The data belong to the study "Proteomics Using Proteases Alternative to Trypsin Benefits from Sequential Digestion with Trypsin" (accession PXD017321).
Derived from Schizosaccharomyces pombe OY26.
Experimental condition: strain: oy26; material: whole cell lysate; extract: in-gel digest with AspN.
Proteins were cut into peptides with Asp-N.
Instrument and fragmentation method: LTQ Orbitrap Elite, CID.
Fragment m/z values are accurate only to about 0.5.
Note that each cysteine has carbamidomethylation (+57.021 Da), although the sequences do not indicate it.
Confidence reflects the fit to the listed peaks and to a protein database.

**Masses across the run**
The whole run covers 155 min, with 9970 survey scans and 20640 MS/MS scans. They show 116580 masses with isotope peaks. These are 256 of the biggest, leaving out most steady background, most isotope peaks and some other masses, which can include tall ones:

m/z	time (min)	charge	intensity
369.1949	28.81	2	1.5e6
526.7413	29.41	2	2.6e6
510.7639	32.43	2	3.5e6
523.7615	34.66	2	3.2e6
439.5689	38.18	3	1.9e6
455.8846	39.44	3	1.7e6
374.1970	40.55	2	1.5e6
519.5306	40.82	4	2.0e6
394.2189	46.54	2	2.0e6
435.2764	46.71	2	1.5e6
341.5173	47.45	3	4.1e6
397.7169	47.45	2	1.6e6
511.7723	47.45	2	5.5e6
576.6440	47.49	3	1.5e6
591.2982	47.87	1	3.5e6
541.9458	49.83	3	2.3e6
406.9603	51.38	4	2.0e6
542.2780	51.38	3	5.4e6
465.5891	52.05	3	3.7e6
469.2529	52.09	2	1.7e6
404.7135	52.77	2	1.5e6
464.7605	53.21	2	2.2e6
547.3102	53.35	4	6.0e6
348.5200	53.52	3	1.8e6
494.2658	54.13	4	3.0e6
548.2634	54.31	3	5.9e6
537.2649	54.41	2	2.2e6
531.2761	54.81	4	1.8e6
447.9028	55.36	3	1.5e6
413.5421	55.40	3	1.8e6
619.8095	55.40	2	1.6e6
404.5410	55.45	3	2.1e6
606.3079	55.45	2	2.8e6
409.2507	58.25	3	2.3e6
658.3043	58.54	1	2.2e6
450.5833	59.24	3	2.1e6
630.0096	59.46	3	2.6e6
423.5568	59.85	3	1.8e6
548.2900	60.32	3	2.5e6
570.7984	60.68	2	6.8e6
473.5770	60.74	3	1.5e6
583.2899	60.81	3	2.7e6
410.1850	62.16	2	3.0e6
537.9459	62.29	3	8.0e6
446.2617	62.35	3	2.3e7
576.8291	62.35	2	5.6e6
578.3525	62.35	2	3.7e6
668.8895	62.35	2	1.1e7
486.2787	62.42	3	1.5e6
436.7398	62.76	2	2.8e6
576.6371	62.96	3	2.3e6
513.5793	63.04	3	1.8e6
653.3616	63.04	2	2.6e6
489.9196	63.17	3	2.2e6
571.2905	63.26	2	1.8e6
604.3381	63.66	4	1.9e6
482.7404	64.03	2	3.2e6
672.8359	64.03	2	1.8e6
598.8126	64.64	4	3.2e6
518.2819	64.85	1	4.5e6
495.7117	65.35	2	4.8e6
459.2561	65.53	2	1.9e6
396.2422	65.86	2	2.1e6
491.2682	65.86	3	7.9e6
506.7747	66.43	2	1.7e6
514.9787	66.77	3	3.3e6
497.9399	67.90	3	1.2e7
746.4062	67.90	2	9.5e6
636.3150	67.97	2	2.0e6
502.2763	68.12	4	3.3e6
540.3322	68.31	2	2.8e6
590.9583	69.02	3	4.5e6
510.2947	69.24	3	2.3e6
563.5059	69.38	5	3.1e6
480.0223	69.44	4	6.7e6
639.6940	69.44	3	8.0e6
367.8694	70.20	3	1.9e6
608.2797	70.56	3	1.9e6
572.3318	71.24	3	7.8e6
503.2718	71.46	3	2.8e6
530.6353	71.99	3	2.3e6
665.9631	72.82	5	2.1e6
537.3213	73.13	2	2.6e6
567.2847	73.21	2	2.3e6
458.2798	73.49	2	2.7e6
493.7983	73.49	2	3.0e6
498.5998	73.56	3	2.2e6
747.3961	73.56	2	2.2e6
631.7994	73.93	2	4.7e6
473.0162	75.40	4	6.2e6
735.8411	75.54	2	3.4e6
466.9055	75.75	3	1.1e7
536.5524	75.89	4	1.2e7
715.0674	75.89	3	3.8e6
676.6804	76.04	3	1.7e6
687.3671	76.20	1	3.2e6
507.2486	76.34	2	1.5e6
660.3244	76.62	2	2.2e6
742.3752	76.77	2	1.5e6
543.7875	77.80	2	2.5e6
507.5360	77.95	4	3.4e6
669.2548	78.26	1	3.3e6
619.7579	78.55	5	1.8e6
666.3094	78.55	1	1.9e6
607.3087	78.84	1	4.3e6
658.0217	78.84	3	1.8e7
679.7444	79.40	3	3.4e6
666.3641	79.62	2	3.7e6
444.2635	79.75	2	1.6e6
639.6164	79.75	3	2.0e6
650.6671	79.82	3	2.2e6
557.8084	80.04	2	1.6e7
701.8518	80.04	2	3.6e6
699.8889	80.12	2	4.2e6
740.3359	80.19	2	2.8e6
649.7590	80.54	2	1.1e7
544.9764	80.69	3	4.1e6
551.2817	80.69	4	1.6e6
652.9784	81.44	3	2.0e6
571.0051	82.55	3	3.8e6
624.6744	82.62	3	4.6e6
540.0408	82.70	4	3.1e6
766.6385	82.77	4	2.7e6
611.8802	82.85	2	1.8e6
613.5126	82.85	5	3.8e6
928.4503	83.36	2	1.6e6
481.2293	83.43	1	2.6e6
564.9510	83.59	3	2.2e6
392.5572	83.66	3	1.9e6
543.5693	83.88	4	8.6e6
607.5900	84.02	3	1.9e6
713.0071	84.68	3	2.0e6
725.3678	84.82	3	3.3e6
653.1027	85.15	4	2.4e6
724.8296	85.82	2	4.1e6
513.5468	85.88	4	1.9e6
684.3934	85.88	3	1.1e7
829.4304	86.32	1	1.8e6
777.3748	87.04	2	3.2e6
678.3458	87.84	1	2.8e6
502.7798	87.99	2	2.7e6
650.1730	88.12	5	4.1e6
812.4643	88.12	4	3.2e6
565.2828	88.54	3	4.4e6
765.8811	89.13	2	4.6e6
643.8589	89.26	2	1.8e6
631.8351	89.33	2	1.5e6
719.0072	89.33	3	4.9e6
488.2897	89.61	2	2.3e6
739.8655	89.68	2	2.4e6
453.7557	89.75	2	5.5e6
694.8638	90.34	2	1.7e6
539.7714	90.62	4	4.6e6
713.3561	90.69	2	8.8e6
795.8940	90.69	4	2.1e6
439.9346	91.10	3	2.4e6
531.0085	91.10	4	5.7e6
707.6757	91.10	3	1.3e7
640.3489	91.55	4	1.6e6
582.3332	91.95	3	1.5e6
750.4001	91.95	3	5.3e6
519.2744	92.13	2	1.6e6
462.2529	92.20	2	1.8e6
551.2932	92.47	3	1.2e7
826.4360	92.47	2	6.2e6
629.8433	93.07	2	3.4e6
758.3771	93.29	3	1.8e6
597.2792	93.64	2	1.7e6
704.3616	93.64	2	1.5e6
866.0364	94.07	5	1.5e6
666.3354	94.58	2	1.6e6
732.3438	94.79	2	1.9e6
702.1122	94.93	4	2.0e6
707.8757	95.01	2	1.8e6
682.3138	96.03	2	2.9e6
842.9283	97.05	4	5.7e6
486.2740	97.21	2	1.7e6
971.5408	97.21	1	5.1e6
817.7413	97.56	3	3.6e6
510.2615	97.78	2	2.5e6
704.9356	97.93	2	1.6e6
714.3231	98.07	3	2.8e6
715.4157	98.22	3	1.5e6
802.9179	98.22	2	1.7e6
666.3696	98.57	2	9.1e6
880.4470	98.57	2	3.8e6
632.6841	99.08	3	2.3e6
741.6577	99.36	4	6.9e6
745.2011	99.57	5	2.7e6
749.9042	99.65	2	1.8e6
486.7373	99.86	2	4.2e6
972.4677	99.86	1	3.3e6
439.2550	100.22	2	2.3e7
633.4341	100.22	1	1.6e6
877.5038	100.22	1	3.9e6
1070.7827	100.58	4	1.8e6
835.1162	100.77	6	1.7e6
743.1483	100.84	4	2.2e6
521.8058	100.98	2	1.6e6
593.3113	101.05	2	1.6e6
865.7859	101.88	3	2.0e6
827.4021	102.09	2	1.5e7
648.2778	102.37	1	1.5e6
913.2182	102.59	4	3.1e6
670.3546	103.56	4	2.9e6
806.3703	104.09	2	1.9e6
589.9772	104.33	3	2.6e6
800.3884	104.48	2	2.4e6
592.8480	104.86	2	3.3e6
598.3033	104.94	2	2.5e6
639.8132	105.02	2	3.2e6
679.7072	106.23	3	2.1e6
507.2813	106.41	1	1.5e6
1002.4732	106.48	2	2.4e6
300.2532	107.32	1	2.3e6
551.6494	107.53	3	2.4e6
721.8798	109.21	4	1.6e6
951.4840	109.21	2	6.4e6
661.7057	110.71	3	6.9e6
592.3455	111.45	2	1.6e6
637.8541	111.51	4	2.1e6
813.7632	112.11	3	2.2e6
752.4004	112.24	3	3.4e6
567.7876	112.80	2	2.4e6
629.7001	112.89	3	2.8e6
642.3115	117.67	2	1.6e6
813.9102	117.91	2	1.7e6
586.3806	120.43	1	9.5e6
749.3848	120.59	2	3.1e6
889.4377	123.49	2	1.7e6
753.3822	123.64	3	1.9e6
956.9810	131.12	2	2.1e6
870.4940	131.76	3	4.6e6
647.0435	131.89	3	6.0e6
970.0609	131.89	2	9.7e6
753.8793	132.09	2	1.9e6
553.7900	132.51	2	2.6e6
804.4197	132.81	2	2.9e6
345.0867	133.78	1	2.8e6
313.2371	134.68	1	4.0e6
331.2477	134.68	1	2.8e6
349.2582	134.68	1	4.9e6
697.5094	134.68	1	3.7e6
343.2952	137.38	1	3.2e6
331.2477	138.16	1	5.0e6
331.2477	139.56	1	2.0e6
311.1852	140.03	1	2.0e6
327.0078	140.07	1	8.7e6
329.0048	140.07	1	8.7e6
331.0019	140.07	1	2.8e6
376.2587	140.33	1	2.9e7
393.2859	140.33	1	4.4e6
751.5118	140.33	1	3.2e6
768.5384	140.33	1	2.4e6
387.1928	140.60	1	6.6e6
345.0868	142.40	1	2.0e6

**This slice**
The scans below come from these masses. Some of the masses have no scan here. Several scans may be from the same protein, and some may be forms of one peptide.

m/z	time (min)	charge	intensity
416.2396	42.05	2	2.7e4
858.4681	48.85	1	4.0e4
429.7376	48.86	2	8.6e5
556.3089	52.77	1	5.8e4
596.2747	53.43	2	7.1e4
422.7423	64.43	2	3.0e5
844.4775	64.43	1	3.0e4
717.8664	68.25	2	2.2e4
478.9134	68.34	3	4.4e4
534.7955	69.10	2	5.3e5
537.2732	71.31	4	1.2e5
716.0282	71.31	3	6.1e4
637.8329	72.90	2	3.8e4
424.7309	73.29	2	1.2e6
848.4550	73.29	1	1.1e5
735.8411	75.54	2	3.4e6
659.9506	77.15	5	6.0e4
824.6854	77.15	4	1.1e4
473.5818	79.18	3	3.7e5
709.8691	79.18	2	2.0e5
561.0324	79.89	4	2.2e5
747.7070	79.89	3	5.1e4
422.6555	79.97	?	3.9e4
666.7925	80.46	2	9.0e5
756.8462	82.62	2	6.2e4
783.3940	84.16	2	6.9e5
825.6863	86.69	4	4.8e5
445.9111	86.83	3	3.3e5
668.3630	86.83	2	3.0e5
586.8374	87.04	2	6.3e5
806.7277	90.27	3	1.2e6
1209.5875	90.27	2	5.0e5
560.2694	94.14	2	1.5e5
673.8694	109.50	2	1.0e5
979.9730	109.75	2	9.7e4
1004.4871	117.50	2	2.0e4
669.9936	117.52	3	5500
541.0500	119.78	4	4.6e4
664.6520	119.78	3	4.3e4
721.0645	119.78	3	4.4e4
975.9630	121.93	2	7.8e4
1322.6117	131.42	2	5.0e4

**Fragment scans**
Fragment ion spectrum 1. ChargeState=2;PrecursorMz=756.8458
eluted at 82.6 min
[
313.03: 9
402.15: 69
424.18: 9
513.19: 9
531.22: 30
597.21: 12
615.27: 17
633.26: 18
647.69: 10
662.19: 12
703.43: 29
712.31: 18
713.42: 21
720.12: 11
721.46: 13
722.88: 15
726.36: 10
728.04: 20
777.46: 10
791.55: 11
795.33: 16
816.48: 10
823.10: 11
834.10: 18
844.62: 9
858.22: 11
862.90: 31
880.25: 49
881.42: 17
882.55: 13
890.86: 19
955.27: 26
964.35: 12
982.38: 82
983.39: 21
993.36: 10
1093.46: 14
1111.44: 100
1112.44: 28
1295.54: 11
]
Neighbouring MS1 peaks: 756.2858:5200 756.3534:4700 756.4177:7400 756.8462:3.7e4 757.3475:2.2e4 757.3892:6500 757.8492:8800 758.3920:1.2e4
Matched peaks: 402.15 [y4] | 531.22 [y5 +E] | 880.25 [y8 +EGY] | 993.36 [y9 +I] | 633.26 [b5] | 982.38 [b8 +EGY] | 1111.44 [b9 +E] | 1295.54 [b11 +PS] | 712.31 [b12(2+) +Q] | 513.19 [y5-H2O] | 615.27 [b5-H2O] | 964.35 [b8-H2O] | 1093.46 [b9-H2O] | 881.42 [y8 iso1] | 983.39 [b8 iso1] | 1112.44 [b9 iso1]
Peptide call: (ac)-DKSFIEGYEPSQA, fair

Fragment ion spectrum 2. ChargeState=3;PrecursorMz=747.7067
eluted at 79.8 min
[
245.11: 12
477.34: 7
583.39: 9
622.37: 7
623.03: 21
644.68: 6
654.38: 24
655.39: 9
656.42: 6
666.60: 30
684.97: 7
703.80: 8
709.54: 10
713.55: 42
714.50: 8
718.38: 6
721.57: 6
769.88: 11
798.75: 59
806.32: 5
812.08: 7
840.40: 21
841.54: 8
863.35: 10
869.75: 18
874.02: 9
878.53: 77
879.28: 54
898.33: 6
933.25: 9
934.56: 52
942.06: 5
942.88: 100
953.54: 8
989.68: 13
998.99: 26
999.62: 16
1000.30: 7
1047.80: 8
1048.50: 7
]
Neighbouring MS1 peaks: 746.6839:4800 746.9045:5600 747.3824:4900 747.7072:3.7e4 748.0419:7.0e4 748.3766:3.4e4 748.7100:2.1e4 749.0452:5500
Matched peaks: 583.39 [y5] | 654.38 [y6 +A] | 840.40 [y7 +W] | 953.54 [y8 +L] | 477.34 [y8(2+)] | 684.97 [y12(2+)] | 713.55 [y13(2+) +G] | 769.88 [y14(2+) +L] | 798.75 [y15(2+) +G] | 878.53 [y16(2+) +C] | 942.88 [y17(2+) +Q] | 666.60 [y18(3+) +I] | 709.54 [y19(3+) +E] | 245.11 [b2 +DE] | 644.68 [b12(2+)] | 898.33 [b16(2+)] | 942.06 [b17(2+) +S] | 1047.80 [b19(2+) +IV] | 989.68 [b18-H2O(2+)] | 655.39 [y6 iso1] | 841.54 [y7 iso1]
Peptide call: DEIQCGLGRSGDLWAHSIVK, firm

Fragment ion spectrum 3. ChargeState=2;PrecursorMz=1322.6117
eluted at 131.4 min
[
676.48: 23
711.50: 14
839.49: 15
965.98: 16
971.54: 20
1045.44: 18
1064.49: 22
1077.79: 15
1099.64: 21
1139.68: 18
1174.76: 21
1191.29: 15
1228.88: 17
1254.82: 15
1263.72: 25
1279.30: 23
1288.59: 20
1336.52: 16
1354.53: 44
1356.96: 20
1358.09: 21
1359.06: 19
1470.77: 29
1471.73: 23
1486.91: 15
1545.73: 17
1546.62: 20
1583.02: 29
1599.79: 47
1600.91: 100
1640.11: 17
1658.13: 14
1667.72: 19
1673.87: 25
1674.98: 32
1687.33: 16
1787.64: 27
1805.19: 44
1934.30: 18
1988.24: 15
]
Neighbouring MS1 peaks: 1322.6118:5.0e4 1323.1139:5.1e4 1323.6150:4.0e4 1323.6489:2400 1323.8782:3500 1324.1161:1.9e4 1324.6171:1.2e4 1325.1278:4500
Matched peaks: 1045.44 [y9] | 1174.76 [y10 +E] | 1545.73 [y13 +EEL] | 1673.87 [y14 +Q] | 971.54 [b9] | 1099.64 [b10 +Q] | 1228.88 [b11 +E] | 1470.77 [b13 +EL] | 1599.79 [b14 +E] | 1471.73 [b13 iso1] | 1546.62 [y13 iso1] | 1674.98 [y14 iso1]
Peptide call: DDKVSLEALQEELEGFEDYVQST, good

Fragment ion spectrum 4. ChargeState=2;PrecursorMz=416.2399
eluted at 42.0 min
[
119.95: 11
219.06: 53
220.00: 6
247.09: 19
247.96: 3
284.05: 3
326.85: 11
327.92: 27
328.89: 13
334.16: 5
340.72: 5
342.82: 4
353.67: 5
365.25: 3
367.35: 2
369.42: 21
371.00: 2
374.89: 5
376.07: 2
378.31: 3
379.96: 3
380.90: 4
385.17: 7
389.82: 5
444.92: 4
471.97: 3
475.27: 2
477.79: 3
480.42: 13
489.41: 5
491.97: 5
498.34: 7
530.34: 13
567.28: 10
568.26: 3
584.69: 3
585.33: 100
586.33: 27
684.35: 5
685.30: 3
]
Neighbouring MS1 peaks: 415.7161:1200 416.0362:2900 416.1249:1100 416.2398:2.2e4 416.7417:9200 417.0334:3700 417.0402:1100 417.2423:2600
Matched peaks: 385.17 [y3 +THK] | 498.34 [y4 +L] | 585.33 [y5 +S] | 684.35 [y6 +V] | 342.82 [y6(2+)] | 247.09 [b2 +FV] | 334.16 [b3 +S] | 685.30 [b6 +LTH] | 567.28 [y5-H2O] | 530.34 [b5-H2O] | 219.06 [a2] | 586.33 [y5 iso1]
Peptide call: FVSLTHK, firm

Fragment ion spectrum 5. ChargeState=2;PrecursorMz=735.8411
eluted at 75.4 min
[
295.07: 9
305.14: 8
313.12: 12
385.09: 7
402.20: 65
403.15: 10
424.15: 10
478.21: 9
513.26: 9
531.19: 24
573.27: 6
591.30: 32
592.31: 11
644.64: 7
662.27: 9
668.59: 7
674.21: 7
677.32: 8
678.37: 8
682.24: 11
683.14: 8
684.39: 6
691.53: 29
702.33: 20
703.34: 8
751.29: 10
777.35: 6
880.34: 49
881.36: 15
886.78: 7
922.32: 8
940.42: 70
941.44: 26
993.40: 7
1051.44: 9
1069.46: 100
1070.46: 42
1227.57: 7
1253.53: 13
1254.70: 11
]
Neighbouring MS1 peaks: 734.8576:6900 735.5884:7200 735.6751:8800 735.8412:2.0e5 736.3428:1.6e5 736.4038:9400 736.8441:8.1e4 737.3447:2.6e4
Matched peaks: 305.14 [y3 +SQA] | 402.20 [y4 +P] | 531.19 [y5 +E] | 751.29 [y7 +GY] | 880.34 [y8 +E] | 993.40 [y9 +I] | 1227.57 [y11 +SF] | 678.37 [y12(2+) +K] | 478.21 [b4] | 591.30 [b5 +I] | 777.35 [b7 +EG] | 940.42 [b8 +Y] | 1069.46 [b9 +E] | 1253.53 [b11 +PS] | 691.53 [b12(2+) +Q] | 385.09 [y4-NH3] | 513.26 [y5-H2O] | 677.32 [y6-NH3] | 313.12 [b3-H2O] | 573.27 [b5-H2O] | 702.33 [b6-H2O] | 922.32 [b8-H2O] | 1051.44 [b9-H2O] | 403.15 [y4 iso1] | 592.31 [b5 iso1] | 881.36 [y8 iso1] | 941.44 [b8 iso1] | 1070.46 [b9 iso1] | 1254.70 [b11 iso1]
Peptide call: DKSFIEGYEPSQA, firm

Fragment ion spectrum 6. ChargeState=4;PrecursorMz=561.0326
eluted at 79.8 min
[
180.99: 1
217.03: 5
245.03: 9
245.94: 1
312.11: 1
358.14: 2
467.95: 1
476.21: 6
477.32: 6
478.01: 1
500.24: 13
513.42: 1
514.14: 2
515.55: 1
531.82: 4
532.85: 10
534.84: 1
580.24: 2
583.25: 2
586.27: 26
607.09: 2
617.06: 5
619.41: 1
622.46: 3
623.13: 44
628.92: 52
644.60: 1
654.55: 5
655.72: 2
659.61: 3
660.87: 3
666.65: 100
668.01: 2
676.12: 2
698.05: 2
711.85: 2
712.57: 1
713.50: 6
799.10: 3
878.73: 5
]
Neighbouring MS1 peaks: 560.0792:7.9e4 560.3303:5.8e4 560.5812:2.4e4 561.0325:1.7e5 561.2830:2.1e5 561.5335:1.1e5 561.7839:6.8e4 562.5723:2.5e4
The same neutral mass as scan 2, in a different charge state and at about the same time. The peaks in common include scan 2's b2, y5, y6, y13(2+), y16(2+) and y18(3+).
Matched peaks: 583.25 [y5] | 654.55 [y6 +A] | 607.09 [y11(2+)] | 713.50 [y13(2+) +GR] | 476.21 [y13(3+)] | 532.85 [y15(3+) +GL] | 878.73 [y16(2+) +C] | 586.27 [y16(3+)] | 628.92 [y17(3+) +Q] | 666.65 [y18(3+) +I] | 245.03 [b2 +DE] | 358.14 [b3 +I] | 217.03 [a2] | 655.72 [y6 iso1]
Peptide call: DEIQCGLGRSGDLWAHSIVK, firm

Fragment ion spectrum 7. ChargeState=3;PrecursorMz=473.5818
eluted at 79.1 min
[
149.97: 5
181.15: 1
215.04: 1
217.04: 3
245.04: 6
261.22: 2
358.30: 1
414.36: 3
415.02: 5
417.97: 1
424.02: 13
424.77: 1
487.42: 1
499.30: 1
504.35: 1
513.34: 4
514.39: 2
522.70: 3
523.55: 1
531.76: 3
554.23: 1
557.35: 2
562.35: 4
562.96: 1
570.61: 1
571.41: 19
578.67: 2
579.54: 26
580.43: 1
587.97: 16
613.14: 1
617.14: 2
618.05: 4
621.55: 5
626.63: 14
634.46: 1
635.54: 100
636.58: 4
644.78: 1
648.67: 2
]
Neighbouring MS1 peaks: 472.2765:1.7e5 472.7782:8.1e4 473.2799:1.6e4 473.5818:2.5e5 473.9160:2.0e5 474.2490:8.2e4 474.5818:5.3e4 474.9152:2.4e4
Matched peaks: 149.97 [y1 +M] | 587.97 [y10(2+)] | 245.04 [b2 +DE] | 571.41 [b10(2+)] | 635.54 [b11(2+) +Q] | 424.02 [b11(3+)] | 562.35 [b10-H2O(2+)] | 626.63 [b11-H2O(2+)] | 217.04 [a2]
Peptide call: DELEKAVRSIQM, firm

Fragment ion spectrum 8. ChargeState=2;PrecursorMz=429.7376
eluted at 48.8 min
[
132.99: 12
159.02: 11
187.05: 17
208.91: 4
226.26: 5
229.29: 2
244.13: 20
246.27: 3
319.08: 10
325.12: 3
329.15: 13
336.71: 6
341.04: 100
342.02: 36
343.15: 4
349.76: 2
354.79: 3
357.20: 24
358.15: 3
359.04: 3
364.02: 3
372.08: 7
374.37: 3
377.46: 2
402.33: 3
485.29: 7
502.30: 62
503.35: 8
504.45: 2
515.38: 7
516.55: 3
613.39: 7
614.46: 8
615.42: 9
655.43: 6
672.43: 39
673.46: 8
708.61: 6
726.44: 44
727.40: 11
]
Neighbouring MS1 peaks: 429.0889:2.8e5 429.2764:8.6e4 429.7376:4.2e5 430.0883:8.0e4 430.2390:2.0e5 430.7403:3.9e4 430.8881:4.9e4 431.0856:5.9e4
Matched peaks: 132.99 [y1 +N] | 246.27 [y2 +L] | 374.37 [y3 +Q] | 502.30 [y4 +K] | 615.42 [y5 +L] | 672.43 [y6 +G] | 336.71 [y6(2+)] | 187.05 [b2 +DA] | 244.13 [b3 +G] | 357.20 [b4 +L] | 613.39 [b6 +KQ] | 726.44 [b7 +L] | 655.43 [y6-NH3] | 159.02 [a2] | 329.15 [a4] | 358.15 [b4 iso1] | 503.35 [y4 iso1] | 673.46 [y6 iso1] | 727.40 [b7 iso1]
Peptide call: DAGLKQLN, firm

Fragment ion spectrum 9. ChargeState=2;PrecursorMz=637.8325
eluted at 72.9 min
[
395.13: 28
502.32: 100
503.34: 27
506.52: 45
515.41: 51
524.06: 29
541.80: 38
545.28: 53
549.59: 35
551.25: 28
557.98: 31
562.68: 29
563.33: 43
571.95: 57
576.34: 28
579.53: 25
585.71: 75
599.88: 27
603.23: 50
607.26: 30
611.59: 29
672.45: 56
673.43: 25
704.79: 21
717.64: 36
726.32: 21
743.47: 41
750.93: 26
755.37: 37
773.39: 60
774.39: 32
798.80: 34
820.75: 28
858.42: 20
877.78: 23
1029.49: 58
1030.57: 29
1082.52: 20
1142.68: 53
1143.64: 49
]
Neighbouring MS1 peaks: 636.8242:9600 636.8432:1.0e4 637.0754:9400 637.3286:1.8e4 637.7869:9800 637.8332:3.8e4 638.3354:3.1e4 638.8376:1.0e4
Against scan 8, this peptide measures about 416.19 Da heavier. The peaks in common include scan 8's y4 and y6. Shifted by that mass: that scan's b2 to 603.23 (b6 here), b4 to 773.39 (b8 here), b6 to 1029.49 (b10 here), b7 to 1142.68 (b11 here).
Matched peaks: 502.32 [y4] | 672.45 [y6 +GL] | 743.47 [y7 +A] | 858.42 [y8 +D] | 524.06 [y10(2+) +TS] | 603.23 [b6] | 773.39 [b8 +GL] | 1029.49 [b10 +KQ] | 1142.68 [b11 +L] | 755.37 [b8-H2O] | 503.34 [y4 iso1] | 673.43 [y6 iso1] | 774.39 [b8 iso1] | 1030.57 [b10 iso1]
Peptide call: DLTSDAGLKQLN, firm

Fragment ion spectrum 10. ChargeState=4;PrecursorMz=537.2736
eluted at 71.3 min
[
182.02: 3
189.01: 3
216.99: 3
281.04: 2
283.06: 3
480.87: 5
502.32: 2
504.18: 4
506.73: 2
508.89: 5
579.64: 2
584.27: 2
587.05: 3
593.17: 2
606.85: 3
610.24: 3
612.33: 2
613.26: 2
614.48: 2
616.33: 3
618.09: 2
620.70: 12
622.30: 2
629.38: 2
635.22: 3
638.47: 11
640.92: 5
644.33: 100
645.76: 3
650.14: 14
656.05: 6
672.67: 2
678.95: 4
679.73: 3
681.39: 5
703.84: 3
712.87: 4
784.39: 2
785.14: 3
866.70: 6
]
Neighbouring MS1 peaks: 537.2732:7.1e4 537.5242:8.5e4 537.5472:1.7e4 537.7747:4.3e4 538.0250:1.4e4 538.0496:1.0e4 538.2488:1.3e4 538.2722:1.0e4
Matched peaks: 182.02 [y1 +Y] | 283.06 [y2 +T] | 678.95 [y11(2+)] | 620.70 [y15(3+)] | 644.33 [y16(3+) +A] | 216.99 [b2 +DT] | 189.01 [a2] | 638.47 [y16-NH3(3+) or y16-H2O(3+)] | 650.14 [y10(2+) or b17-NH3(3+)]
Peptide call: DTAKYPNGARWYKQIATY, good

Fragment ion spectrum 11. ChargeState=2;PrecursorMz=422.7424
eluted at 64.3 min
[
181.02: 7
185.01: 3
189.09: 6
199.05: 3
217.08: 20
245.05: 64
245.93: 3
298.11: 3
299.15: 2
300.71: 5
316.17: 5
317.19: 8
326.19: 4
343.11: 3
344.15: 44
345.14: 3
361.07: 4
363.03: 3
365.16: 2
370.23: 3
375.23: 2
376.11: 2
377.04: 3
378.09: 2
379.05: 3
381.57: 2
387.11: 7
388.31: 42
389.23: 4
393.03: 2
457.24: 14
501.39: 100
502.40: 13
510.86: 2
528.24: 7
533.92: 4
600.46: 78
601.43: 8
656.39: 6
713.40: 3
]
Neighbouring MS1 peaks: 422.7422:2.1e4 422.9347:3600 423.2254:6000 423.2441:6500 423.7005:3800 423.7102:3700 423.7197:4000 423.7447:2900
Matched peaks: 189.09 [y2 +GL] | 317.19 [y3 +K] | 388.31 [y4 +A] | 501.39 [y5 +I] | 600.46 [y6 +V] | 300.71 [y6(2+)] | 245.05 [b2 +DE] | 344.15 [b3 +V] | 457.24 [b4 +I] | 528.24 [b5 +A] | 656.39 [b6 +K] | 713.40 [b7 +G] | 370.23 [y4-H2O] | 326.19 [b3-H2O] | 217.08 [a2] | 316.17 [a3] | 389.23 [y4 iso1] | 502.40 [y5 iso1] | 601.43 [y6 iso1]
Peptide call: DEVIAKGL, firm

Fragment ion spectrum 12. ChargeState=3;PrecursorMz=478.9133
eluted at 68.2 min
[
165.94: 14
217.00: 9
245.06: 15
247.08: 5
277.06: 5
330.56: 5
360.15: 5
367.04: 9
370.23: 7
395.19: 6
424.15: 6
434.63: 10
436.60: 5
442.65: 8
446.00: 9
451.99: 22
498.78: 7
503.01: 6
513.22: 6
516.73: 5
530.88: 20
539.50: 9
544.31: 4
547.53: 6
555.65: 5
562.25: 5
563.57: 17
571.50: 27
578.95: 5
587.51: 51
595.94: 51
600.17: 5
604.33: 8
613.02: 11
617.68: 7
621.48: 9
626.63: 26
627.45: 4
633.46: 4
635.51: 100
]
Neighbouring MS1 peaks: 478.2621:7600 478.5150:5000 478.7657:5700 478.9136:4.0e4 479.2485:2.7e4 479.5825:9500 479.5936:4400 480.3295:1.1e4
Compared with scan 7, this peptide measures about 15.99 Da heavier. Shared peaks include that scan's b2, b10(2+) and b11(2+). Shifted by that mass, divided by the ion's charge: scan 7's y1 to 165.94, y10(2+) to 595.94.
Matched peaks: 165.94 [y1 +M(ox)] | 539.50 [y9(2+)] | 595.94 [y10(2+) +L] | 245.06 [b2 +DE] | 571.50 [b10(2+)] | 635.51 [b11(2+) +Q] | 277.06 [y2-NH3] | 217.00 [a2]
Peptide call: DELEKAVRSIQM(ox), good

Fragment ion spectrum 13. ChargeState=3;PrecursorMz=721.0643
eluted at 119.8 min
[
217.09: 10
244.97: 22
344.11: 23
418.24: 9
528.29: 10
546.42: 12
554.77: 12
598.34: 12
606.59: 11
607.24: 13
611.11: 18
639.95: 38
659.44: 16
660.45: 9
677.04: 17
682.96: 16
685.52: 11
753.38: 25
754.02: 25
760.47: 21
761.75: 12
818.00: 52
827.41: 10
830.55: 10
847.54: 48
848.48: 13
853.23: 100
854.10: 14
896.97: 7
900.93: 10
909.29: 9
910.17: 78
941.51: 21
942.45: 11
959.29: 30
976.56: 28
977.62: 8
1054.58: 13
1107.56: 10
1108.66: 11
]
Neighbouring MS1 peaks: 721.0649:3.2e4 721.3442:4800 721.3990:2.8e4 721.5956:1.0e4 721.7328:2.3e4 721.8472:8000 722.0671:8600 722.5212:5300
Compared with scan 11, this peptide measures about 1316.70 Da heavier. Recurring here: scan 11's b2, b3 and b5. Shifted by that mass, divided by the ion's charge: that scan's y6(2+) to 959.29 (y18(2+) here).
Matched peaks: 418.24 [y4] | 546.42 [y5 +K] | 659.44 [y6 +L] | 760.47 [y7 +T] | 847.54 [y8 +S] | 976.56 [y9 +E] | 1107.56 [y10 +M] | 554.77 [y10(2+)] | 611.11 [y11(2+) +I] | 753.38 [y14(2+) +GLD] | 853.23 [y16(2+) +AK] | 959.29 [y18(2+) +VI] | 639.95 [y18(3+)] | 682.96 [y19(3+) +E] | 244.97 [b2 +DE] | 344.11 [b3 +V] | 528.29 [b5 +IA] | 941.51 [b9] | 1054.58 [b10 +I] | 830.55 [y8-NH3] | 217.09 [a2 or y2-NH3] | 660.45 [y6 iso1] | 848.48 [y8 iso1] | 942.45 [b9 iso1] | 977.62 [y9 iso1]
Peptide call: DEVIAKGLDIMESTLKALSK, firm

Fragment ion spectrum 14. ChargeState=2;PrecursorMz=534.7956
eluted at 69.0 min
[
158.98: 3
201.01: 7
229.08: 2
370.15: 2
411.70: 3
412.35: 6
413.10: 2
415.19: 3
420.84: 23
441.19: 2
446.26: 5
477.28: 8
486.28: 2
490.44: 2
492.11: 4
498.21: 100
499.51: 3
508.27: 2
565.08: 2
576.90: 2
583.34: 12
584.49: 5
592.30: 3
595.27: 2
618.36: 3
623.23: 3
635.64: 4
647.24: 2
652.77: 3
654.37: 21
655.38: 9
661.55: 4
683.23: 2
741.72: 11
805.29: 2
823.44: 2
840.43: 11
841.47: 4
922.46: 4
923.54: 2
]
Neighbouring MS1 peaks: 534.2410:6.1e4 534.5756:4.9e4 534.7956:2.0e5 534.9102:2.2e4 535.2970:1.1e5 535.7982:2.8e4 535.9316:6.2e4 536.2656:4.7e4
Relative to scan 2, the neutral mass is about 1172.52 Da lighter. The peaks in common include that scan's y5, y6, y7 and y8(2+).
Matched peaks: 446.26 [y4] | 583.34 [y5 +H] | 654.37 [y6 +A] | 840.43 [y7 +W] | 420.84 [y7(2+)] | 477.28 [y8(2+) +L] | 415.19 [b3 +DLW] | 486.28 [b4 +A] | 623.23 [b5 +H] | 922.46 [b8 +SIV] | 201.01 [a2] | 158.98 [immonium W] | 584.49 [y5 iso1] | 655.38 [y6 iso1] | 841.47 [y7 iso1] | 923.54 [b8 iso1]
Peptide call: DLWAHSIVK, firm

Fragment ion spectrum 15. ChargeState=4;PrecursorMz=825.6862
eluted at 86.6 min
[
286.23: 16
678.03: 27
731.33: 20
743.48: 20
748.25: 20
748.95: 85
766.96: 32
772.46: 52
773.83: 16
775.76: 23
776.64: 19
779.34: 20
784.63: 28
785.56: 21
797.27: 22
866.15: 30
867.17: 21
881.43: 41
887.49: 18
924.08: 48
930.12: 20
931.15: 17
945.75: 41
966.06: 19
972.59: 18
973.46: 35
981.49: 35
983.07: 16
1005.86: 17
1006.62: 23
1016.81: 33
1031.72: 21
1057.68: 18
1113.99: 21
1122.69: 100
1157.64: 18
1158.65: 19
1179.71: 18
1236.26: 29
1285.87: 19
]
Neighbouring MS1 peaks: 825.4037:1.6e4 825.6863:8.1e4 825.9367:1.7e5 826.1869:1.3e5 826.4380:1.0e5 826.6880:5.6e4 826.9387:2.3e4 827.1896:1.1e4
Matched peaks: 784.63 [y13(2+)] | 866.15 [y14(2+) +Y] | 930.12 [y15(2+) +K] | 678.03 [y17(3+) +TA] | 1157.64 [y20(2+) +APD] | 772.46 [y20(3+)] | 1005.86 [y27(3+)] | 286.23 [b3 +DAV] | 731.33 [b7] | 887.49 [b9 +VG] | 1057.68 [b11 +VA] | 743.48 [b22(3+)] | 983.07 [b27(3+)] | 972.59 [b19(2+) or y26(3+)]
Peptide call: DAVVFKAVGVAPDTAKYPNGARWYKQIATY, good

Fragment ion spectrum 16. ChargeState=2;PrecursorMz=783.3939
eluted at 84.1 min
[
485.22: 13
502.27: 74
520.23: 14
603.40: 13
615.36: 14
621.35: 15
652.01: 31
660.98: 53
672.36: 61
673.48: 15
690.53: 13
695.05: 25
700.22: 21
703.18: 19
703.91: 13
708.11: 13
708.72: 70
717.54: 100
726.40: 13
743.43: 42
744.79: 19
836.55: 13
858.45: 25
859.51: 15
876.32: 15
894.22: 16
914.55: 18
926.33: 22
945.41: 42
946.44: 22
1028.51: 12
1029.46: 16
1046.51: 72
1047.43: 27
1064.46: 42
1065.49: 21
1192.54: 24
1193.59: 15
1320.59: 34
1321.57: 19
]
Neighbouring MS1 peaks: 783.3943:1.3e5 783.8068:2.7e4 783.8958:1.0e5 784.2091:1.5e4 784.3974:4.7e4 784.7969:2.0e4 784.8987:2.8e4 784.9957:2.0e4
Relative to scan 9, this peptide measures about 291.12 Da heavier. The peaks in common include scan 9's y4, y6, y7 and y8. Moved by the same mass: that scan's b6 to 894.22 (b9 here), b8 to 1064.46 (b11 here), b10 to 1320.59 (b13 here).
Matched peaks: 502.27 [y4] | 615.36 [y5 +L] | 672.36 [y6 +G] | 743.43 [y7 +A] | 858.45 [y8 +D] | 945.41 [y9 +S] | 1046.51 [y10 +T] | 520.23 [b5] | 621.35 [b6 +T] | 894.22 [b9 +SDA] | 1064.46 [b11 +GL] | 1192.54 [b12 +K] | 1320.59 [b13 +Q] | 660.98 [b13(2+)] | 717.54 [b14(2+) +L] | 485.22 [y4-NH3] | 726.40 [y7-NH3] | 1028.51 [y10-H2O] | 1029.46 [y10-NH3] | 876.32 [b9-H2O] | 673.48 [y6 iso1] | 859.51 [y8 iso1] | 946.44 [y9 iso1] | 1047.43 [y10 iso1] | 1065.49 [b11 iso1] | 1193.59 [b12 iso1] | 1321.57 [b13 iso1]
Peptide call: GFSDLTSDAGLKQLN, firm

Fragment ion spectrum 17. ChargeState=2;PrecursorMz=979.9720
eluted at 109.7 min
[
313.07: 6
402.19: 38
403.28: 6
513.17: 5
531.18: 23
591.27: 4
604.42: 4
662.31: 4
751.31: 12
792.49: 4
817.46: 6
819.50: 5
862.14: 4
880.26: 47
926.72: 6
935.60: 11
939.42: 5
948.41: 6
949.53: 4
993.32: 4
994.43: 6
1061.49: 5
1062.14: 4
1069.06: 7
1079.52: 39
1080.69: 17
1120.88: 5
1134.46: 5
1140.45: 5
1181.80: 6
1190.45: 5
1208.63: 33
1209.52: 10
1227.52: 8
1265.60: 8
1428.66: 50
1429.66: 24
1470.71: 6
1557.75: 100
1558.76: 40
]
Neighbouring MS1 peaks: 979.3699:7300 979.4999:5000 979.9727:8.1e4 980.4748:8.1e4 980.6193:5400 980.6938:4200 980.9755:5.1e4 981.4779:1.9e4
Relative to scan 5, the neutral mass is about 488.26 Da heavier. Shared peaks include that scan's y4, y5, y7, y8, y9 and y11. Moved by the same mass, divided by the ion's charge: scan 5's b5 to 1079.52 (b9 here), b7 to 1265.60 (b11 here), b8 to 1428.66 (b12 here), b9 to 1557.75 (b13 here), b12(2+) to 935.60 (b16(2+) here).
Matched peaks: 402.19 [y4] | 531.18 [y5 +E] | 751.31 [y7 +GY] | 880.26 [y8 +E] | 993.32 [y9 +I] | 1140.45 [y10 +F] | 1227.52 [y11 +S] | 1470.71 [y13 +DK] | 792.49 [y14(2+) +L] | 604.42 [b5] | 819.50 [b7 +KS] | 1079.52 [b9 +FI] | 1208.63 [b10 +E] | 1265.60 [b11 +G] | 1428.66 [b12 +Y] | 1557.75 [b13 +E] | 935.60 [b16(2+) +PSQ] | 513.17 [y5-H2O] | 948.41 [b8-H2O] | 1061.49 [b9-H2O] | 1190.45 [b10-H2O] | 403.28 [y4 iso1] | 1080.69 [b9 iso1] | 1429.66 [b12 iso1] | 1558.76 [b13 iso1]
Peptide call: DFLLDKSFIEGYEPSQA, firm

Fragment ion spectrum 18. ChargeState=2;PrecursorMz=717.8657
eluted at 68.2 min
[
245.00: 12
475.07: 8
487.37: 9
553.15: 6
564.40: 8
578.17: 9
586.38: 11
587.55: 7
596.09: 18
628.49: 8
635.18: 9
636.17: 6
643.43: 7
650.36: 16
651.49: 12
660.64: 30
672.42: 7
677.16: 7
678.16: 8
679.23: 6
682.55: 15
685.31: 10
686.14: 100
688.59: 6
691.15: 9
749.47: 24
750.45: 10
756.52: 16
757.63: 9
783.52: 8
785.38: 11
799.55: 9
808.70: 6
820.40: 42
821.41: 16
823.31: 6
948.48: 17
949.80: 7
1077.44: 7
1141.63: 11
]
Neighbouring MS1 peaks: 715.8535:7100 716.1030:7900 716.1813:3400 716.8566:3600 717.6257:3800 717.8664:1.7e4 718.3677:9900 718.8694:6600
Matched peaks: 650.36 [y5] | 749.47 [y6 +V] | 820.40 [y7 +A] | 948.48 [y8 +K] | 475.07 [y8(2+)] | 1077.44 [y9 +E] | 596.09 [y10(2+) +L] | 660.64 [y11(2+) +E] | 245.00 [b2 +DE] | 487.37 [b4 +LE] | 686.14 [b6 +KA] | 785.38 [b7 +V] | 1141.63 [b10 +RSI] | 750.45 [y6 iso1] | 821.41 [y7 iso1]
Peptide call: DELEKAVRSIQM(ox), firm

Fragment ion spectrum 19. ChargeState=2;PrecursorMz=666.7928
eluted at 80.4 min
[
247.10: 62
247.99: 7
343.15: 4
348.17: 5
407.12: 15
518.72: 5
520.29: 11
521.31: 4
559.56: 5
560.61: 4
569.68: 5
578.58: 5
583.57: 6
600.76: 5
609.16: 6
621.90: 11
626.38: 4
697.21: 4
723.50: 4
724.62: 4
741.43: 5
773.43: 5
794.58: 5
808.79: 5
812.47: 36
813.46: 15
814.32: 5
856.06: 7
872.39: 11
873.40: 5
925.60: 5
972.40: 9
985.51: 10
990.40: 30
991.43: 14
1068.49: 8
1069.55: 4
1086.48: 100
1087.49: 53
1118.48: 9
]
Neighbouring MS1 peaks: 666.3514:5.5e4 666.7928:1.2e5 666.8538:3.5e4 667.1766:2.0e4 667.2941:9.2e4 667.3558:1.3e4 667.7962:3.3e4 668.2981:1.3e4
Matched peaks: 247.10 [y2 +PM] | 348.17 [y3 +T] | 990.40 [y8] | 1118.48 [y9 +K] | 343.15 [b3 +DVK] | 626.38 [b5 +PW] | 741.43 [b6 +D] | 985.51 [b8 +DE] | 1086.48 [b9 +T] | 972.40 [y8-H2O] | 723.50 [b6-H2O] | 1068.49 [b9-H2O] | 991.43 [y8 iso1] | 1087.49 [b9 iso1]
Peptide call: DVKPWDDETPM, firm

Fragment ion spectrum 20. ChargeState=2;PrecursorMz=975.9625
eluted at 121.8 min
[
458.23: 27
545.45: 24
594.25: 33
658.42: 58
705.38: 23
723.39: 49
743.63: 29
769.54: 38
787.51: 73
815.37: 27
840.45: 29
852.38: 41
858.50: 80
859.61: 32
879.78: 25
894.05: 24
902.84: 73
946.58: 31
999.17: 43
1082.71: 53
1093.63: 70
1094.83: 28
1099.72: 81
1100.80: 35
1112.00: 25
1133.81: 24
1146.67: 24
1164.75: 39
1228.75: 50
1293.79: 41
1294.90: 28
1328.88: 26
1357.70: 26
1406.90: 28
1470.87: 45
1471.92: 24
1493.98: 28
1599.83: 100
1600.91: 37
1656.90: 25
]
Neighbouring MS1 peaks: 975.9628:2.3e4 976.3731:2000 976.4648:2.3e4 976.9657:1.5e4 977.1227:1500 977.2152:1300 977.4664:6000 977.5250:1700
Against scan 3, this peptide measures about 693.30 Da lighter. The peaks in common include that scan's b10, b11, b13 and b14. Moved by the same mass: that scan's y13 to 852.38 (y7 here).
Matched peaks: 594.25 [y5] | 723.39 [y6 +E] | 852.38 [y7 +E] | 1093.63 [y9 +LQ] | 1164.75 [y10 +A] | 1293.79 [y11 +E] | 1406.90 [y12 +L] | 1493.98 [y13 +S] | 458.23 [b4] | 545.45 [b5 +S] | 658.42 [b6 +L] | 787.51 [b7 +E] | 858.50 [b8 +A] | 1099.72 [b10 +LQ] | 1228.75 [b11 +E] | 1357.70 [b12 +E] | 1470.87 [b13 +L] | 1599.83 [b14 +E] | 1656.90 [b15 +G] | 902.84 [b16(2+) +F] | 705.38 [y6-H2O] | 1146.67 [y10-H2O] | 769.54 [b7-H2O] | 840.45 [b8-H2O] | 859.61 [b8 iso1] | 1100.80 [b10 iso1] | 1294.90 [y11 iso1] | 1471.92 [b13 iso1] | 1600.91 [b14 iso1]
Peptide call: DDKVSLEALQEELEGFE, firm

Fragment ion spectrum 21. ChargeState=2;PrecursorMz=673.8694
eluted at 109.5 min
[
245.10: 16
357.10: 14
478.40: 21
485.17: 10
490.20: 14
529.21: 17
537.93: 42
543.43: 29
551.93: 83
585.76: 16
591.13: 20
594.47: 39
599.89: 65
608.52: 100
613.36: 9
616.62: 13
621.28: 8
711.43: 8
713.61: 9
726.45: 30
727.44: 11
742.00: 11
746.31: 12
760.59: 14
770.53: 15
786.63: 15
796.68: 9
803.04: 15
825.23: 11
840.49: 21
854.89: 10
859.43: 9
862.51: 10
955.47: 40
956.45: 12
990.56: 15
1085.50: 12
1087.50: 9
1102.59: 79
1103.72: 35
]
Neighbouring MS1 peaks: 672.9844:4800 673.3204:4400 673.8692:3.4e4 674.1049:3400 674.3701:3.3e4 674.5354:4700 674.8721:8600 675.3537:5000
Compared with scan 8, the neutral mass is about 488.26 Da heavier. Shared peaks include that scan's b4, b6 and b7. Shifted by that mass: scan 8's y1 to 621.28 (y5 here), y3 to 862.51 (y7 here), y4 to 990.56 (y8 here).
Matched peaks: 245.10 [y2 +LL] | 621.28 [y5 +NDF] | 862.51 [y7 +QL] | 990.56 [y8 +K] | 616.62 [y11(2+) +AGL] | 357.10 [b4] | 485.17 [b5 +K] | 613.36 [b6 +Q] | 726.45 [b7 +L] | 840.49 [b8 +N] | 955.47 [b9 +D] | 478.40 [b9(2+)] | 1102.59 [b10 +F] | 551.93 [b10(2+)] | 608.52 [b11(2+) +L] | 1085.50 [b10-NH3] | 727.44 [b7 iso1] | 956.45 [b9 iso1]
Peptide call: DAGLKQLNDFLL, firm

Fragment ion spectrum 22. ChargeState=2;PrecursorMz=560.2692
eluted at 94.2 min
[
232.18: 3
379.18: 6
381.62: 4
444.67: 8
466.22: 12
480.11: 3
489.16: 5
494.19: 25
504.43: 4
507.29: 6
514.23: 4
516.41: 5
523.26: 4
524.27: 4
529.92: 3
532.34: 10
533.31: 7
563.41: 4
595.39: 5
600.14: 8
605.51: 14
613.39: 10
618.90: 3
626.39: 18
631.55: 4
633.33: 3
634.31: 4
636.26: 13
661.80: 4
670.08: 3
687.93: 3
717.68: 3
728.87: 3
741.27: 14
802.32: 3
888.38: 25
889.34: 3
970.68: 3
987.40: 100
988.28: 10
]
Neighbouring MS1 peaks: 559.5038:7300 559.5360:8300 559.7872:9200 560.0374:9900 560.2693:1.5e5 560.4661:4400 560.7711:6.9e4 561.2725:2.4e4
Matched peaks: 232.18 [y2 +VN] | 379.18 [y3 +F] | 507.29 [y4 +Q] | 636.26 [y5 +E] | 613.39 [b6] | 741.27 [b7 +Q] | 888.38 [b8 +F] | 987.40 [b9 +V] | 489.16 [y4-H2O] | 466.22 [b5-H2O] | 595.39 [b6-H2O] | 988.28 [b9 iso1]
Peptide call: DPASIEQFVN, firm

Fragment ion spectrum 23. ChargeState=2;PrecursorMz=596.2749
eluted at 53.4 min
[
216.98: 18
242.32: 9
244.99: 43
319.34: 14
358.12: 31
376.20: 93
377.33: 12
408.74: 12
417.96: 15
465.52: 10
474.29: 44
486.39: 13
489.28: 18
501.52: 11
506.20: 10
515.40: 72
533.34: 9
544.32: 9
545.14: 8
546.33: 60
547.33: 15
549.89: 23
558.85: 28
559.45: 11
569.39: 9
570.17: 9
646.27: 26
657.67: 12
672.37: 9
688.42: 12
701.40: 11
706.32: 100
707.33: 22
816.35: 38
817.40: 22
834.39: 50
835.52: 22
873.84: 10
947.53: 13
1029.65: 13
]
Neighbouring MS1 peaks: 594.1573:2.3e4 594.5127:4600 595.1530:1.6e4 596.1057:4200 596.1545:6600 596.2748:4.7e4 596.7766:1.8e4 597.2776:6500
Matched peaks: 376.20 [y4] | 489.28 [y5 +L] | 546.33 [y6 +G] | 706.32 [y7 +C] | 834.39 [y8 +Q] | 417.96 [y8(2+)] | 947.53 [y9 +I] | 474.29 [y9(2+)] | 244.99 [b2 +DE] | 358.12 [b3 +I] | 646.27 [b5 +QC] | 816.35 [b7 +GL] | 515.40 [b9(2+) +GR] | 558.85 [b10(2+) +S] | 216.98 [a2] | 377.33 [y4 iso1] | 547.33 [y6 iso1] | 707.33 [y7 iso1] | 835.52 [y8 iso1]
Peptide call: DEIQCGLGRSG, firm

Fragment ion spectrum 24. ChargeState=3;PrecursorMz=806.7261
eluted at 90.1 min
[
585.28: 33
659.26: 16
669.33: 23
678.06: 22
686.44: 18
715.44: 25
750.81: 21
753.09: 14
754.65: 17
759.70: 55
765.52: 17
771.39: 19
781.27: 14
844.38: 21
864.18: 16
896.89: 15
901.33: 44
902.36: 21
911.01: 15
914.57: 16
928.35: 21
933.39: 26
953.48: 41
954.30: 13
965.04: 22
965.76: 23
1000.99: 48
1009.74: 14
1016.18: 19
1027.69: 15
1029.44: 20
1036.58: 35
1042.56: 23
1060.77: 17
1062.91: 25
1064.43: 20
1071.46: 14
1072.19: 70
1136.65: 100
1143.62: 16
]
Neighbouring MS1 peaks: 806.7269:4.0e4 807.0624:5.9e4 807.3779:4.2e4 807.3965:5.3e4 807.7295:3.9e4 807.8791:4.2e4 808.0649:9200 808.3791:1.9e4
Matched peaks: 844.38 [y9] | 901.33 [y10 +G] | 1064.43 [y11 +Y] | 1009.74 [y21(2+)] | 678.06 [b14(2+)] | 759.70 [b15(2+) +Y] | 965.04 [b20(2+)] | 1000.99 [b21(2+) +A] | 1071.46 [b23(2+) +AA] | 902.36 [y10 iso1]
Peptide call: DLATLPGTAKEVSAYGPEGAAAAEE, good

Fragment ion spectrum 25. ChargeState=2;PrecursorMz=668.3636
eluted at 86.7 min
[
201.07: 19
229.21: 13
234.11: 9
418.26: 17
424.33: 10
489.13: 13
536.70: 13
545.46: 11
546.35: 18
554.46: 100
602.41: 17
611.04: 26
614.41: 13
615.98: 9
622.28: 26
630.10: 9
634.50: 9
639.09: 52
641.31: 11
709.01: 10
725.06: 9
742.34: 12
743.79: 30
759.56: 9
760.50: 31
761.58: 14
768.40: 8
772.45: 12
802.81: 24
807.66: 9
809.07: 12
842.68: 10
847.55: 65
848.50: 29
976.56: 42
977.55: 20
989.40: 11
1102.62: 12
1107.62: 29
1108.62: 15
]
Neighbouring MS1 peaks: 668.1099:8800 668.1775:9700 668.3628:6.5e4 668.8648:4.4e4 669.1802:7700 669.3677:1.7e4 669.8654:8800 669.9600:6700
Against scan 13, this peptide measures about 825.46 Da lighter. The peaks in common include scan 13's y4, y5, y7, y8, y9, y10, y10(2+) and y11(2+). Moved by the same mass: that scan's b10 to 229.21 (b2 here).
Matched peaks: 234.11 [y2 +SK] | 418.26 [y4 +AL] | 546.35 [y5 +K] | 760.50 [y7 +TL] | 847.55 [y8 +S] | 424.33 [y8(2+)] | 976.56 [y9 +E] | 1107.62 [y10 +M] | 554.46 [y10(2+)] | 611.04 [y11(2+) +I] | 229.21 [b2 +DI] | 489.13 [b4 +ME] | 989.40 [b9] | 1102.62 [b10 +L] | 545.46 [y10-H2O(2+)] | 772.45 [b7-H2O] | 201.07 [a2] | 761.58 [y7 iso1] | 848.50 [y8 iso1] | 977.55 [y9 iso1] | 1108.62 [y10 iso1]
Peptide call: DIMESTLKALSK, firm

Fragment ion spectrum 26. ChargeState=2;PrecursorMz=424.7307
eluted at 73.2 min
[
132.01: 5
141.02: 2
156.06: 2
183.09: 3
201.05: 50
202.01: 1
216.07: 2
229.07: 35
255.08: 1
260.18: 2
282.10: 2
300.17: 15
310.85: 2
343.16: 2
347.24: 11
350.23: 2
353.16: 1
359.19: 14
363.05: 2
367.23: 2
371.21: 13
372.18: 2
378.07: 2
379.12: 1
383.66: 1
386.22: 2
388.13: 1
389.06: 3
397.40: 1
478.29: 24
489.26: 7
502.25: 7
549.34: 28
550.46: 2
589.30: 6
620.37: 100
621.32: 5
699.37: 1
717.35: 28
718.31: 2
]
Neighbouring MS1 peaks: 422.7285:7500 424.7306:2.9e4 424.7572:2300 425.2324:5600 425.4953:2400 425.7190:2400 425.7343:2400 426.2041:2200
Matched peaks: 132.01 [y1 +L] | 260.18 [y2 +K] | 347.24 [y3 +S] | 478.29 [y4 +M] | 549.34 [y5 +A] | 620.37 [y6 +A] | 229.07 [b2 +DI] | 300.17 [b3 +A] | 371.21 [b4 +A] | 502.25 [b5 +M] | 589.30 [b6 +S] | 717.35 [b7 +K] | 359.19 [b7(2+)] | 201.05 [a2] | 372.18 [b4 iso1] | 550.46 [y5 iso1] | 621.32 [y6 iso1] | 718.31 [b7 iso1]
Peptide call: DIAAMSKL, firm

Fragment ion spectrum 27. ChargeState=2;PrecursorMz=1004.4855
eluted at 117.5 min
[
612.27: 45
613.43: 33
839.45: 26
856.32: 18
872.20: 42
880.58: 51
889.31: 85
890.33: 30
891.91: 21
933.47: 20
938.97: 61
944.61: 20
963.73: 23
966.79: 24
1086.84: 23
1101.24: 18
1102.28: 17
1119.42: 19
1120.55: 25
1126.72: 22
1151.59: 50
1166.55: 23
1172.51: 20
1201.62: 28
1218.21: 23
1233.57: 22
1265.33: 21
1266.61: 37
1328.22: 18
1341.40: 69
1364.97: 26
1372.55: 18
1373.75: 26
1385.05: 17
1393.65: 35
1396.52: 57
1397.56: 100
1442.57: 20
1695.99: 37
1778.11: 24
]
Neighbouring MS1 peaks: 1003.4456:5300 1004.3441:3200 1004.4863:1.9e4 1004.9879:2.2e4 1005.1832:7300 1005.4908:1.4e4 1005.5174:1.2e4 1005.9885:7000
Matched peaks: 1119.42 [y10] | 1233.57 [y11 +N] | 1396.52 [y12 +Y] | 612.27 [b6] | 889.31 [b8 +YN] | 1101.24 [b10 +DP] | 1172.51 [b11 +A] | 1372.55 [b13 +SI] | 872.20 [b8-NH3] | 890.33 [b8 iso1]
Peptide call: DVVQAVYNDPASIEQFVN, good

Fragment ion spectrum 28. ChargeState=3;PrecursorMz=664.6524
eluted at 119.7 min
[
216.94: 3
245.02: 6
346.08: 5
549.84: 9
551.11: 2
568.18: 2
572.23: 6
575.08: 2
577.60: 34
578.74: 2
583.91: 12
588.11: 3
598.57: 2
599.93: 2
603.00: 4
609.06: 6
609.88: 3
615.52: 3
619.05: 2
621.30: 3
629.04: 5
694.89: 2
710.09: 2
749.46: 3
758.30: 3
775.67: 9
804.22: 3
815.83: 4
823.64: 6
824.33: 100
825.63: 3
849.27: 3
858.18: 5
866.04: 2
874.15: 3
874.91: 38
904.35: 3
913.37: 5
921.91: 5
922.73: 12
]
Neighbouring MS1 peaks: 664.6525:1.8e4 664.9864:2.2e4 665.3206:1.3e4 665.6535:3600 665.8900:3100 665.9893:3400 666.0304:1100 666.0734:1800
Relative to scan 7, the neutral mass is about 573.21 Da heavier. Shared peaks include scan 7's b2 and y10(2+). Shifted by that mass, divided by the ion's charge: scan 7's b10(2+) to 858.18 (b15(2+) here), b11(2+) to 921.91 (b16(2+) here).
Matched peaks: 588.11 [y10(2+)] | 710.09 [y12(2+) +DE] | 775.67 [y13(2+) +M] | 824.33 [y14(2+) +P] | 549.84 [y14(3+)] | 874.91 [y15(2+) +T] | 245.02 [b2 +DE] | 346.08 [b3 +T] | 858.18 [b15(2+)] | 921.91 [b16(2+) +Q] | 577.60 [y15-H2O(3+)]
Peptide call: DETPMDELEKAVRSIQM, firm

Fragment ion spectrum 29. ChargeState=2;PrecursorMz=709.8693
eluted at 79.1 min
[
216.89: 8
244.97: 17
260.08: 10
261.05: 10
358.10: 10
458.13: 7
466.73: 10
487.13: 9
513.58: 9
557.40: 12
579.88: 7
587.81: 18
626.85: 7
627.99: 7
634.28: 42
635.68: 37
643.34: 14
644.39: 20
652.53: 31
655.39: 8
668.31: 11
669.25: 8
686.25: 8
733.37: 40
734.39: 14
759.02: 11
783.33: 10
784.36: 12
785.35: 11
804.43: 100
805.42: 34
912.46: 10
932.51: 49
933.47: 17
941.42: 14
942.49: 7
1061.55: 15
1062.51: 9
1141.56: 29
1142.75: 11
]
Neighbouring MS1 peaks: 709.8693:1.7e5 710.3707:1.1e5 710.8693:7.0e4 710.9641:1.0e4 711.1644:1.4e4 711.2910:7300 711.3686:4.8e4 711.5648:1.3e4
The same neutral mass as scan 7, in a different charge state and at about the same time. Recurring here: scan 7's b2, b11(2+) and y10(2+).
Matched peaks: 634.28 [y5] | 733.37 [y6 +V] | 804.43 [y7 +A] | 932.51 [y8 +K] | 466.73 [y8(2+)] | 1061.55 [y9 +E] | 587.81 [y10(2+) +L] | 652.53 [y11(2+) +E] | 244.97 [b2 +DE] | 358.10 [b3 +L] | 487.13 [b4 +E] | 686.25 [b6 +KA] | 941.42 [b8 +VR] | 1141.56 [b10 +SI] | 635.68 [b11(2+) +Q] | 260.08 [y2-H2O] | 643.34 [y11-H2O(2+)] | 668.31 [b6-H2O] | 216.89 [a2] | 734.39 [y6 iso1] | 805.42 [y7 iso1] | 933.47 [y8 iso1] | 942.49 [b8 iso1] | 1062.51 [y9 iso1] | 1142.75 [b10 iso1]
Peptide call: DELEKAVRSIQM, firm

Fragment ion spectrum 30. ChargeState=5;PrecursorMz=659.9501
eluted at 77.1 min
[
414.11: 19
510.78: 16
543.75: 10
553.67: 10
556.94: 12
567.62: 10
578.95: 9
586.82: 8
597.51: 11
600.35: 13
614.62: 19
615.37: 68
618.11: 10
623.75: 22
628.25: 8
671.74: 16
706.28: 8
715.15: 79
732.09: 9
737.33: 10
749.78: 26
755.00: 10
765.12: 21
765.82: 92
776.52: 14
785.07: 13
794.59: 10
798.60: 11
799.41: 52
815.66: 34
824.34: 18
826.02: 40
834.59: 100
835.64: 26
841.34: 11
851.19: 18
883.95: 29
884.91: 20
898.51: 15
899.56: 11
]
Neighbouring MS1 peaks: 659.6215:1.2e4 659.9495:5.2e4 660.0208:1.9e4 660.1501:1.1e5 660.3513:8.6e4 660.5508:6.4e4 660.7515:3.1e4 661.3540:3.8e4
Matched peaks: 600.35 [y6] | 715.15 [y14(2+)] | 765.82 [y15(2+) +T] | 834.59 [b15(2+)] | 883.95 [b16(2+) +V]
Peptide call: DKEGRKYIDFTSGVAVTSLGHAHPEVARLAA, good

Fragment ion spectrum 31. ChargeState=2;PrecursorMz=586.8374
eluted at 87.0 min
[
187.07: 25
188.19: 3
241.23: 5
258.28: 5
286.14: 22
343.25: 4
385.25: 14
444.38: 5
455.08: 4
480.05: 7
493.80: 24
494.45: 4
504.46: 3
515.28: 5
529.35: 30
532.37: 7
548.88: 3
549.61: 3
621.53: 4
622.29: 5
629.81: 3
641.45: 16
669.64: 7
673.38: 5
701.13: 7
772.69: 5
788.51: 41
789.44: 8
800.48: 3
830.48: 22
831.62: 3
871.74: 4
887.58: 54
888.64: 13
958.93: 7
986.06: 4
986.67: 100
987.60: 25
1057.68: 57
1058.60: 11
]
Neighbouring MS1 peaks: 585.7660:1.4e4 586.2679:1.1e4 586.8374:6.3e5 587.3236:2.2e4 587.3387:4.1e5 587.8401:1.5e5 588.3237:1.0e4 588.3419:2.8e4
Matched peaks: 343.25 [y4] | 641.45 [y7 +KAV] | 788.51 [y8 +F] | 887.58 [y9 +V] | 986.67 [y10 +V] | 1057.68 [y11 +A] | 385.25 [b4] | 532.37 [b5 +F] | 830.48 [b8 +KAV] | 515.28 [b5-NH3] | 258.28 [a3] | 504.46 [a5] | 187.07 [b2 or y2] | 286.14 [b3 or y3] | 493.80 [y10(2+) or b10(2+)] | 529.35 [y11(2+) or b11(2+)] | 789.44 [y8 iso1] | 831.62 [b8 iso1] | 888.64 [y9 iso1] | 987.60 [y10 iso1] | 1058.60 [y11 iso1]
Peptide call: DAVVFKAVGVAP, good

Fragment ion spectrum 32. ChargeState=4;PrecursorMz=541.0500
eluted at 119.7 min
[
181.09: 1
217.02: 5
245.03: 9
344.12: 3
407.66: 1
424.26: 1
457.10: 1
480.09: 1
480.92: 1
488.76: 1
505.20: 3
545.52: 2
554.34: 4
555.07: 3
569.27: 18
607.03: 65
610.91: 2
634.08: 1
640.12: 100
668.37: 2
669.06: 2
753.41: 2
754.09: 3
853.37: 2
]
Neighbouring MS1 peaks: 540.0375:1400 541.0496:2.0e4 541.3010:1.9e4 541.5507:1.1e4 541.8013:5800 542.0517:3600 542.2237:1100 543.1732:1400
Same neutral mass as scan 13, at another charge and at about the same time. Shared peaks include scan 13's b2, b3, y10(2+), y14(2+) and y18(3+).
Matched peaks: 554.34 [y10(2+)] | 668.37 [y12(2+) +DI] | 753.41 [y14(2+) +GL] | 569.27 [y16(3+) +AK] | 607.03 [y17(3+) +I] | 640.12 [y18(3+) +V] | 245.03 [b2 +DE] | 344.12 [b3 +V]
Peptide call: DEVIAKGLDIMESTLKALSK, firm

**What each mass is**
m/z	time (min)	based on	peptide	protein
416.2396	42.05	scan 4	FVSLTHK	arg1
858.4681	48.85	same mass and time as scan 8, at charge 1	DAGLKQLN	tef5
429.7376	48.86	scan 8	DAGLKQLN	tef5
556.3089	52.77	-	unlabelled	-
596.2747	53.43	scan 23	DEIQCGLGRSG	arg1
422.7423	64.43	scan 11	DEVIAKGL	arg1
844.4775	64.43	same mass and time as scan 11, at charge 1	DEVIAKGL	arg1
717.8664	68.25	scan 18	DELEKAVRSIQM(ox)	tef5
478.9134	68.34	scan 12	DELEKAVRSIQM(ox)	tef5
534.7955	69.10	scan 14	DLWAHSIVK	arg1
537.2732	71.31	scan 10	DTAKYPNGARWYKQIATY	tef5
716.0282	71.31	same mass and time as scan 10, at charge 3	DTAKYPNGARWYKQIATY	tef5
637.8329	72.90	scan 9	DLTSDAGLKQLN	tef5
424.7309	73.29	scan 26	DIAAMSKL	tef5
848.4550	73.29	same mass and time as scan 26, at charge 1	DIAAMSKL	tef5
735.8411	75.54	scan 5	DKSFIEGYEPSQA	tef5
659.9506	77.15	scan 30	DKEGRKYIDFTSGVAVTSLGHAHPEVARLAA	arg1
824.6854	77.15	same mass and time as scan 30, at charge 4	DKEGRKYIDFTSGVAVTSLGHAHPEVARLAA	arg1
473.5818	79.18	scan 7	DELEKAVRSIQM	tef5
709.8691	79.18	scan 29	DELEKAVRSIQM	tef5
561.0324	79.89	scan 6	DEIQCGLGRSGDLWAHSIVK	arg1
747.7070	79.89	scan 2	DEIQCGLGRSGDLWAHSIVK	arg1
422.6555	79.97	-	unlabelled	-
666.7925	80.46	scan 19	DVKPWDDETPM	tef5
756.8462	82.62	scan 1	(ac)-DKSFIEGYEPSQA (uncertain)	tef5, if the peptide is right
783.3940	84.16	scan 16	GFSDLTSDAGLKQLN	tef5
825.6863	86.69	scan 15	DAVVFKAVGVAPDTAKYPNGARWYKQIATY	tef5
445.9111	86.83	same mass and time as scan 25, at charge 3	DIMESTLKALSK	arg1
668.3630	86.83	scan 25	DIMESTLKALSK	arg1
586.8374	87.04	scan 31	DAVVFKAVGVAP	tef5
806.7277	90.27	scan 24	DLATLPGTAKEVSAYGPEGAAAAEE	tef5
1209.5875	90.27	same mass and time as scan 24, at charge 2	DLATLPGTAKEVSAYGPEGAAAAEE	tef5
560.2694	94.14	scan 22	DPASIEQFVN	arg1
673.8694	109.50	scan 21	DAGLKQLNDFLL	tef5
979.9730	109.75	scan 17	DFLLDKSFIEGYEPSQA	tef5
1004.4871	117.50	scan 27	DVVQAVYNDPASIEQFVN	arg1
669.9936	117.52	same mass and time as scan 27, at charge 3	DVVQAVYNDPASIEQFVN	arg1
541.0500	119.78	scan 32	DEVIAKGLDIMESTLKALSK	arg1
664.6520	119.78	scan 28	DETPMDELEKAVRSIQM	tef5
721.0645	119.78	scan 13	DEVIAKGLDIMESTLKALSK	arg1
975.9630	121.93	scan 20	DDKVSLEALQEELEGFE	tef5
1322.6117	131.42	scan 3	DDKVSLEALQEELEGFEDYVQST	tef5

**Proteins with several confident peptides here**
- Scans 2, 4, 6, 11, 13, 14, 22, 23, 25, 27, 30 and 32: 10 peptides of Probable acetylornithine aminotransferase, mitochondrial (arg1, O74548). These scans cover residues 22-28, 68-98, 204-221, 263-282 and 422-441 of its 441 residues.
- Scans 3, 5, 7, 8, 9, 10, 12, 15, 16, 17, 18, 19, 20, 21, 24, 26, 28, 29 and 31: 16 peptides of Elongation factor 1-beta (tef5, O74173). These scans cover residues 2-88, 134-156 and 184-214 of its 214 residues. Scan 1 may belong here too.